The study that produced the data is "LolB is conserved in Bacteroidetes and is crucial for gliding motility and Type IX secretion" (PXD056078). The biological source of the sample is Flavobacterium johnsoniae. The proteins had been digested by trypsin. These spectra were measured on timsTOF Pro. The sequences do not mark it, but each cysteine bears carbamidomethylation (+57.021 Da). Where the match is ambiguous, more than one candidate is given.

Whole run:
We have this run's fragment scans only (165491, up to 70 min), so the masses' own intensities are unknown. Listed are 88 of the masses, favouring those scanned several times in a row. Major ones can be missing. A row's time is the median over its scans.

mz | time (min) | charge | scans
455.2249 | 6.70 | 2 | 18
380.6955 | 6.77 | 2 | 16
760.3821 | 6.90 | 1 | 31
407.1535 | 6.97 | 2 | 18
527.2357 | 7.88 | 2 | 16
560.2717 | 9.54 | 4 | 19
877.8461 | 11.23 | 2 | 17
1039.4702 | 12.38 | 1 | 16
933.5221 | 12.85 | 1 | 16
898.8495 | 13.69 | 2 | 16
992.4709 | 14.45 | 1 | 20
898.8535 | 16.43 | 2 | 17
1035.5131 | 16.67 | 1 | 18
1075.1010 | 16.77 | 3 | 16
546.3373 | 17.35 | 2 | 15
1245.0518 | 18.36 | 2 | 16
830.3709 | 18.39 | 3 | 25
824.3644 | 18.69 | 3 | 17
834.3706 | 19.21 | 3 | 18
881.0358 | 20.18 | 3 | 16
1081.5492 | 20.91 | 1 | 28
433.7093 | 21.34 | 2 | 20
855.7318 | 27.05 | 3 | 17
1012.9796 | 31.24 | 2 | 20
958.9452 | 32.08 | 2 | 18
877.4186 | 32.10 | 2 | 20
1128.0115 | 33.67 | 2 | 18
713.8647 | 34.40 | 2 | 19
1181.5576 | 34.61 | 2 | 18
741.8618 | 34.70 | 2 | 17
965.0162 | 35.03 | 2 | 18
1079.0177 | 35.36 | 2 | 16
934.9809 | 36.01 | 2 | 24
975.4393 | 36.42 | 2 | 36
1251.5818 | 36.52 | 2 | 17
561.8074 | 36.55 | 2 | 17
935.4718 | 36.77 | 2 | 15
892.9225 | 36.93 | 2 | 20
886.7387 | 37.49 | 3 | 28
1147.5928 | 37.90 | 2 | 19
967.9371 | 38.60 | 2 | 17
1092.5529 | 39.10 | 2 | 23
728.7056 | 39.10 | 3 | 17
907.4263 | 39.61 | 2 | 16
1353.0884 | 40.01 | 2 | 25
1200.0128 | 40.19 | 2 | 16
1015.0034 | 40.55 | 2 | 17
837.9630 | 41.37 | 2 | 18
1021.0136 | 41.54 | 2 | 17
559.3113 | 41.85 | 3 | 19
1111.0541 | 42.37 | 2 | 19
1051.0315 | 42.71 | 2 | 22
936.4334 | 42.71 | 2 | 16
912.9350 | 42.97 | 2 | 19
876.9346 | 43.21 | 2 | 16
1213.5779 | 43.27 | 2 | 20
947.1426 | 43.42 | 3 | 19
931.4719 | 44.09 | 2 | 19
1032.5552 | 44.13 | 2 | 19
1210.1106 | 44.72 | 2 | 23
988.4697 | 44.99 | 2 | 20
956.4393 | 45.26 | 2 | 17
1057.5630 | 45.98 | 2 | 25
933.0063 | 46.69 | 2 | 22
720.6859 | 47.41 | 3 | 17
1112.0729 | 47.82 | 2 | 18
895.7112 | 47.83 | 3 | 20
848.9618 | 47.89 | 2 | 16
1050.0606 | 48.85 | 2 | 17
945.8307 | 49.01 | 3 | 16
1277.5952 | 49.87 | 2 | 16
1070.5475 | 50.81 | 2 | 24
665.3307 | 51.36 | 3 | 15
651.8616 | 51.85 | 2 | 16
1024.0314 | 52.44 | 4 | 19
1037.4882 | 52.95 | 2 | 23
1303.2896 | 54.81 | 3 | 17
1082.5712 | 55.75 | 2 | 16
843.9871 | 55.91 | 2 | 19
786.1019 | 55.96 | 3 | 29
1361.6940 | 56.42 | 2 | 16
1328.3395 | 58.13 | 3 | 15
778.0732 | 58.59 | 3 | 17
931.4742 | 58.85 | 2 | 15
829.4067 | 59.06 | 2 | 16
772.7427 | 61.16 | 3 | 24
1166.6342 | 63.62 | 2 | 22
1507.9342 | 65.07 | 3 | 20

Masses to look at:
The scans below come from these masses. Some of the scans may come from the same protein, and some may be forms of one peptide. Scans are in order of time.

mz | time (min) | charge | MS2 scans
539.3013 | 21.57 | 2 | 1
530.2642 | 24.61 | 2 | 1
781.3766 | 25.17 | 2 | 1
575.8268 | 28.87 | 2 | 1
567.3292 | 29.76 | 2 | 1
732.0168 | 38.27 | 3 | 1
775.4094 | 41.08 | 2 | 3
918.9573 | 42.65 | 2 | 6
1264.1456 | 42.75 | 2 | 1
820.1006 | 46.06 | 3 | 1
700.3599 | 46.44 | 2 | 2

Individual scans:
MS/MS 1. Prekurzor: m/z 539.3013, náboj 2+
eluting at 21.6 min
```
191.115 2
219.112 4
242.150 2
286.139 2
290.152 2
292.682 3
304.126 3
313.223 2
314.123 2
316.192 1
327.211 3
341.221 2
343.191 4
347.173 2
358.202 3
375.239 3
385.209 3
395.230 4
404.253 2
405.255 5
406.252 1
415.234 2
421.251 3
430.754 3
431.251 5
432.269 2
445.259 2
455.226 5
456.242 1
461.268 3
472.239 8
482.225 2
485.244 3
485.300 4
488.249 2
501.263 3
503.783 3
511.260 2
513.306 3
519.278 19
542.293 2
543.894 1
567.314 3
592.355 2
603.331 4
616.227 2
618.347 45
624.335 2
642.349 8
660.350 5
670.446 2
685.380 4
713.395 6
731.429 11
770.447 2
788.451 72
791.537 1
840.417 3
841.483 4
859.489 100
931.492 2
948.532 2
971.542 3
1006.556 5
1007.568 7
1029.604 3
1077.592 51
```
Rank 1: AFAGLVDKEK
Posterior probability: 99%
Ions assigned: y3 +KEK 404.253, y4 +D 519.278, y5 +V 618.347, y6 +L 731.429, y7 +G 788.451, y8 +A 859.489, y9 +F 1006.556, y9++ 503.783, b2 +AF 219.112, b3 +A 290.152, b4 +G 347.173, b9 931.492, y4-H2O 501.263, y7-H2O 770.447, y8-H2O 841.483, a2 191.115, p 1077.592, int AGL 242.150, int AGLV 341.221, int GLVD 385.209, int VDKE 472.239, y9 13C 1007.568

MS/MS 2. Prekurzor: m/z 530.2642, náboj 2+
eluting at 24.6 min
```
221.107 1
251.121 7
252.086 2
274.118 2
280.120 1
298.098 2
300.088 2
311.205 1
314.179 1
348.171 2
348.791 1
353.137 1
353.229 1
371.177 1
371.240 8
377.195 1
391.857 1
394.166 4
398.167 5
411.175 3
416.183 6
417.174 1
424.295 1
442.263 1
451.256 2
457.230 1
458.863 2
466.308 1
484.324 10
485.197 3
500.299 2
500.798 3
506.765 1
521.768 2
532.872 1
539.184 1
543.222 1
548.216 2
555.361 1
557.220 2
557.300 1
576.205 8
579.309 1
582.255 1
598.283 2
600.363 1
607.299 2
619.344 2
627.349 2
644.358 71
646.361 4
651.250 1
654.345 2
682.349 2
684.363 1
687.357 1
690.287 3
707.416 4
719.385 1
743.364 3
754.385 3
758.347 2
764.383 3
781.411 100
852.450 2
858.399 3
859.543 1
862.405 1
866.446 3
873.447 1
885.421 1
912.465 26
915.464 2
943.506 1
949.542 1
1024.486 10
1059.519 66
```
Rank 1: FMHCLPVR
Posterior probability: 99%
Ions assigned: y3 +PVR 371.240, y4 +L 484.324, y5 +C 644.358, y6 +H 781.411, y7 +M 912.465, b3 +FMH 416.183, b4 +C 576.205, b7 +LPV 885.421, y3-H2O 353.229, y6-NH3 764.383, b3-H2O 398.167, a2 251.121, a4 548.216, p 1059.519, int HC 298.098, int CLP 371.177

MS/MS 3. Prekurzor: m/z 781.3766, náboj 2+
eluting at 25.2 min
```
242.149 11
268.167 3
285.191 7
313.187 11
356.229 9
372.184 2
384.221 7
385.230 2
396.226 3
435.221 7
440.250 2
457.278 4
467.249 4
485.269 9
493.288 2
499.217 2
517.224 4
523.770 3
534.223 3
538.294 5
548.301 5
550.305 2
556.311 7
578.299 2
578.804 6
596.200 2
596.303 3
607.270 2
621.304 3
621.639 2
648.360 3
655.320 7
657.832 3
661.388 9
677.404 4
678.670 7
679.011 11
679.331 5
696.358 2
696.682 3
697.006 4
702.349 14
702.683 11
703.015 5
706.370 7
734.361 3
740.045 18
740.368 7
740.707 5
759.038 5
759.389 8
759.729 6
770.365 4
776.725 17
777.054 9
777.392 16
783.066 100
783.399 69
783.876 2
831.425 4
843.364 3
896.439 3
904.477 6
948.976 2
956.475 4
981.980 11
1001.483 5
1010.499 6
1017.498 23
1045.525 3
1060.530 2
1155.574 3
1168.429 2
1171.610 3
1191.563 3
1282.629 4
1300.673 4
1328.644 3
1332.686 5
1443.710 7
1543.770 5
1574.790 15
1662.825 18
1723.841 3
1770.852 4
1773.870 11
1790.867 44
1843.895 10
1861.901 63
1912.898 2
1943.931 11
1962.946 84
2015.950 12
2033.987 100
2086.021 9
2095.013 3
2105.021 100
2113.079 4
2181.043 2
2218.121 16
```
Rank 1: none found

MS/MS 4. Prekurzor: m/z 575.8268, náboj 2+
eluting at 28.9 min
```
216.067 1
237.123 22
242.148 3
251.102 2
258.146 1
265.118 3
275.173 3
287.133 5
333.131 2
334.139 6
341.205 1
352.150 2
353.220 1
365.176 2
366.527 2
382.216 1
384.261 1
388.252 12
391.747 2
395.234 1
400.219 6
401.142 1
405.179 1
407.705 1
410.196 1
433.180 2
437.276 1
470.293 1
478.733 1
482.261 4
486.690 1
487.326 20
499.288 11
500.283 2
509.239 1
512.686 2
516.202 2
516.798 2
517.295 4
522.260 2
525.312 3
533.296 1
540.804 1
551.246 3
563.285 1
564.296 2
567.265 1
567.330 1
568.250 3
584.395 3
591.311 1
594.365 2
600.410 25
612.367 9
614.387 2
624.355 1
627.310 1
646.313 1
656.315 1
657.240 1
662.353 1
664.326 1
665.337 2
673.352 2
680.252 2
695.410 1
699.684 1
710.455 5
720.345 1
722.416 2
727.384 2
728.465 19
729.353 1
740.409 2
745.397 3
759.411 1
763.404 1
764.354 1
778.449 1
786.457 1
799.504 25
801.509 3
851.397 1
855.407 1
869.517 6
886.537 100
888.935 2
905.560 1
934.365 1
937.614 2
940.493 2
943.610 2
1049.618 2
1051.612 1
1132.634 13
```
Rank 1: TYSAQLVLQK
Posterior probability: 99%
Ions assigned: y2 +QK 275.173, y3 +L 388.252, y4 +V 487.326, y5 +L 600.410, y6 +Q 728.465, y7 +A 799.504, y8 +S 886.537, y9 +Y 1049.618, y9++ 525.312, b2 +TY 265.118, b3 +S 352.150, b5 +AQ 551.246, b6 +L 664.326, b7 +V 763.404, y2-NH3 258.146, y4-NH3 470.293, y7-NH3++ 391.747, y8-NH3 869.517, y9-NH3++ 516.798, b3-H2O 334.139, b4-H2O 405.179, b6-H2O 646.313, b7-H2O 745.397, a2 237.123, int QL 242.148, int YS 251.102, int SAQ 287.133, int SAQL 400.219

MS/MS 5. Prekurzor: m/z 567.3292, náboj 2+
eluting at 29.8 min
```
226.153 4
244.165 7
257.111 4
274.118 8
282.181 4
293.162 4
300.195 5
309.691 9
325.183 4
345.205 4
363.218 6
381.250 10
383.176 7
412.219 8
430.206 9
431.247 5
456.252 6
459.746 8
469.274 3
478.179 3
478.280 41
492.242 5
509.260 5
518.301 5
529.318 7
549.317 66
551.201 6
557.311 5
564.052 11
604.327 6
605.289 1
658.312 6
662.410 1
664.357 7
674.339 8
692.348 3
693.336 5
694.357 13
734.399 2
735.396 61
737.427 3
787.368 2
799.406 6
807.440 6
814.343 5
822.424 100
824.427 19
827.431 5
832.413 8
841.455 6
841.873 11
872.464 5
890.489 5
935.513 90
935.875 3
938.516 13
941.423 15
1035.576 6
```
Rank 1: VVLSWAPHPK
Posterior probability: 99%
Ions assigned: y2 +PK 244.165, y4 +PH 478.280, y5 +A 549.317, y6 +W 735.396, y7 +S 822.424, y8 +L 935.513, b8 890.489, y3-H2O 363.218, y8-NH3++ 459.746, b4-H2O 381.250, int SW 274.118, int VLS-H2O 282.181, int VLS 300.195

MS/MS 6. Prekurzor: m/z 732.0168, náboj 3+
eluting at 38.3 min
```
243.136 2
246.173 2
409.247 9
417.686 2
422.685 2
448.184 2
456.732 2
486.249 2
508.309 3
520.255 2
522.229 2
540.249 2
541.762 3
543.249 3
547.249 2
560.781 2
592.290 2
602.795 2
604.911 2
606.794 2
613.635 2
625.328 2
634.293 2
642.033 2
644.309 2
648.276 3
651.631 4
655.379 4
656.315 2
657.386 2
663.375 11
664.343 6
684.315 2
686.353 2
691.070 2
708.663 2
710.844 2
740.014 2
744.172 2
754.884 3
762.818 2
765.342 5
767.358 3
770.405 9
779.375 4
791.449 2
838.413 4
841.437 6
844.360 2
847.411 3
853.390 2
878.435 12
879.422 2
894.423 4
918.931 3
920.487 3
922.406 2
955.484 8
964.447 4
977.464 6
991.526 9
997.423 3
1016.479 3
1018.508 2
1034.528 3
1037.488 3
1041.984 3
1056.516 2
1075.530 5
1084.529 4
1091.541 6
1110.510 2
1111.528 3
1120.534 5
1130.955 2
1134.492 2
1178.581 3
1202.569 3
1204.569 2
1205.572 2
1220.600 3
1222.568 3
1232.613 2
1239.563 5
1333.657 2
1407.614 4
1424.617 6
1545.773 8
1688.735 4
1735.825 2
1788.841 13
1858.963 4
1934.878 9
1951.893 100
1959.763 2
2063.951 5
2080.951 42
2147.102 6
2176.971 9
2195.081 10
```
Rank 1: IEYDQDKAFENADFVYVK
Posterior probability: 99%
Ions assigned: y3 +YVK 409.247, y4 +V 508.309, y5 +F 655.379, y6 +D 770.405, y7 +A 841.437, y8 +N 955.484, y9 +E 1084.529, y13 1545.773, y15 +DQ 1788.841, y16 +Y 1951.893, y17 +E 2080.951, b2 +IE 243.136, b9 1110.510, b10 +E 1239.563, b12 +NA 1424.617, y16-NH3 1934.878, y17-NH3 2063.951, b9-NH3++ 547.249, b12-NH3 1407.614, int NADF 448.184

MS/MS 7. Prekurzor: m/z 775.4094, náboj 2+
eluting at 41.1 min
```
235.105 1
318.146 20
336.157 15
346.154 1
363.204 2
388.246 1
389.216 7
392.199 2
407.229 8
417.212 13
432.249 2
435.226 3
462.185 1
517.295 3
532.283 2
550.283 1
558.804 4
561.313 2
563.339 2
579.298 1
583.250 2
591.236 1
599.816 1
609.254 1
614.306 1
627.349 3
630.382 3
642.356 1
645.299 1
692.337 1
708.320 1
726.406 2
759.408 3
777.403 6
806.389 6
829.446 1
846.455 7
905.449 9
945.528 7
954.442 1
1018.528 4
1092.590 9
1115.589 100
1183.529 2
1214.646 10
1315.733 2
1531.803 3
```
Rank 1: YATVPIVNMESAVR
Posterior probability: 99%
Ions assigned: y4 432.249, y6 +ME 692.337, y7 +N 806.389, y8 +V 905.449, y9 +I 1018.528, y10 +P 1115.589, y11 +V 1214.646, b2 +YA 235.105, b3 +T 336.157, b4 +V 435.226, b5 +P 532.283, b3-H2O 318.146, b4-H2O 417.212, b6-H2O 627.349, b7-H2O 726.406, a4 407.229

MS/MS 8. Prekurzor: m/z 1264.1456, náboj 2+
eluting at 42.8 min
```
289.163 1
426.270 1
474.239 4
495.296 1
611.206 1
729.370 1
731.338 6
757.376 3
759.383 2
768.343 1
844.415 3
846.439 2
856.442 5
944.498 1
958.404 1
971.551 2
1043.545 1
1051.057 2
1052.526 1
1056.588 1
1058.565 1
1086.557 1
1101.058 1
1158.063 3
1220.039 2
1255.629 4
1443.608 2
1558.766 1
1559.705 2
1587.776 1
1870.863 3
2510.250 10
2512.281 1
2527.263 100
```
Rank 1: NVIVSDEVLDGENSIVIEQANNR
Posterior probability: 90%
Ions assigned: y2 +NR 289.163, y4 +AN 474.239, y6 +EQ 731.338, y7 +I 844.415, y9 +IV 1056.588, y14 1558.766, y20++ 1101.058, b4 426.270, b7 +SDE 757.376, b8 +V 856.442, b5-H2O 495.296, p-NH3++ 1255.629, p 2527.263

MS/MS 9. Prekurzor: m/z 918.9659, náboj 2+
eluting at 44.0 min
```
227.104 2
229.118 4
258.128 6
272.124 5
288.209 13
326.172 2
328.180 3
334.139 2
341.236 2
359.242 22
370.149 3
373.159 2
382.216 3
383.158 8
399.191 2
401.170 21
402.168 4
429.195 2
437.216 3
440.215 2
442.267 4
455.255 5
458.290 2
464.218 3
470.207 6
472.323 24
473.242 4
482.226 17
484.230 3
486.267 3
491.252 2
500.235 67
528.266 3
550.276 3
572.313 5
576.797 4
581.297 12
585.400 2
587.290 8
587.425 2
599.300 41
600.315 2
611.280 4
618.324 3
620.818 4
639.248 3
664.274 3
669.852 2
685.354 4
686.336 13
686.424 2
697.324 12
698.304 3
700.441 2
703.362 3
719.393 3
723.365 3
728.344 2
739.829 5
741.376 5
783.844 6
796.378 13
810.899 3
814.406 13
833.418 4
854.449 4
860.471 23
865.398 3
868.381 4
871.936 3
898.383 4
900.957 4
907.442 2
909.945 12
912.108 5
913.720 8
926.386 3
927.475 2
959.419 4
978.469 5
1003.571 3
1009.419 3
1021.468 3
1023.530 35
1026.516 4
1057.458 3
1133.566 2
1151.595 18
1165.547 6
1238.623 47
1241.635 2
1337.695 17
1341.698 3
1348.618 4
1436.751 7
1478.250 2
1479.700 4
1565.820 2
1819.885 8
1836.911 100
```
Rank 1: EAAEVVSQYCDIIAIR
Posterior probability: 99%
Ions assigned: y3 +AIR 359.242, y4 +I 472.323, y5 +I 585.400, y6 +D 700.441, y7 +C 860.471, y8 +Y 1023.530, y9 +Q 1151.595, y10 +S 1238.623, y11 +V 1337.695, y12 +V 1436.751, y13 +E 1565.820, y15++ +AA 854.449, b3 +EAA 272.124, b4 +E 401.170, b5 +V 500.235, b6 +V 599.300, b7 +S 686.336, b8 +Q 814.406, y9-H2O 1133.566, b4-H2O 383.158, b5-H2O 482.226, b6-H2O 581.297, b8-H2O 796.378, p-H2O++ 909.945, int EV 229.118

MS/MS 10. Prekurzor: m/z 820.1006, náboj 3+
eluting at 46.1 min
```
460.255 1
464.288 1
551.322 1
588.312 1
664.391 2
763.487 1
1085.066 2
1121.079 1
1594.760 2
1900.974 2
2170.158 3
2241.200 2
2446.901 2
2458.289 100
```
Rank 1: AFAGLVDKEKDYQETVISGFLK
Posterior probability: 90%
Ions assigned: y4 464.288, y5 +S 551.322, y6 +I 664.391, y19++ 1085.066, b5 460.255, b14 1594.760, p 2458.289

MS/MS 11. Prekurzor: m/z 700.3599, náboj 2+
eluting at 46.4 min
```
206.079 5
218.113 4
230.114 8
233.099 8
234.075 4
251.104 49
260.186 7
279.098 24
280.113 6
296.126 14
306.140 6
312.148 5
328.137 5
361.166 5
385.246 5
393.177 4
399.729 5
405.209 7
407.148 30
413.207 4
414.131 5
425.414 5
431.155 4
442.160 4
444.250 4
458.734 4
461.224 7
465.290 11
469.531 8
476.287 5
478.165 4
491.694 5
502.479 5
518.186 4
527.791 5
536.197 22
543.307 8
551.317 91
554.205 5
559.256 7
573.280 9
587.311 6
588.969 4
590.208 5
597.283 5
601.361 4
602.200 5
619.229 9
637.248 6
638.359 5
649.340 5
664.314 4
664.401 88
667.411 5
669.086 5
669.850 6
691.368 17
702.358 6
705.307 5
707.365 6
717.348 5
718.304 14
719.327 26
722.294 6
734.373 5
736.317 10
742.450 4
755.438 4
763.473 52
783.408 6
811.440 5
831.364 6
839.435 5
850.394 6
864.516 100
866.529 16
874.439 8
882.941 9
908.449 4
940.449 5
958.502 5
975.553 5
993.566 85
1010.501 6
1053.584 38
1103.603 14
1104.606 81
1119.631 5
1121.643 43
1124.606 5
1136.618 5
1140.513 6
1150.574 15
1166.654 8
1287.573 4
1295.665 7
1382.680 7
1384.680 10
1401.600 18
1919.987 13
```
Against scan 10, the neutral mass is about 1058.57 Da lighter. Recurring here: scan 10's y5 and y6. Moved by the same mass: scan 10's b14 to 536.197 (b4 here).
Rank 1: DYQETVISGFLK
Posterior probability: 99%
Ions assigned: y5 551.317, y6 +I 664.401, y7 +V 763.473, y8 +T 864.516, y9 +E 993.566, b2 +DY 279.098, b3 +Q 407.148, b4 +E 536.197, b5 +T 637.248, b6 +V 736.317, b10 1140.513, y9-H2O 975.553, y10-H2O 1103.603, y10-NH3 1104.606, b4-H2O 518.186, b5-H2O 619.229, b6-H2O 718.304, a2 251.104, int ISGF 405.209

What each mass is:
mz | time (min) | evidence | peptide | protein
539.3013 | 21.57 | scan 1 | AFAGLVDKEK | argF'
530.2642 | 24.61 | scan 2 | FMHCLPVR | argF'
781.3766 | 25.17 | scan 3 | no label | -
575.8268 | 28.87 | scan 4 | TYSAQLVLQK | argF'
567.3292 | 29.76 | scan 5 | VVLSWAPHPK | argF'
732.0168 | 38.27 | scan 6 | IEYDQDKAFENADFVYVK | argF'
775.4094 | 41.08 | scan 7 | YATVPIVNMESAVR | argF'
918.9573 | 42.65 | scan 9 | EAAEVVSQYCDIIAIR | argF'
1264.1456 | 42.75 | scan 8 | NVIVSDEVLDGENSIVIEQANNR | argF'
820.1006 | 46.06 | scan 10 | AFAGLVDKEKDYQETVISGFLK | argF'
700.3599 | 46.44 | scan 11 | DYQETVISGFLK | argF'

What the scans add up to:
- Scans 1, 2, 4, 5, 6, 7, 8, 9, 10 and 11: 10 peptides of N-succinylornithine carbamoyltransferase (argF', A5FEC2). These scans cover residues 94-145, 168-177, 219-236, 269-276 and 278-310 of its 315 residues.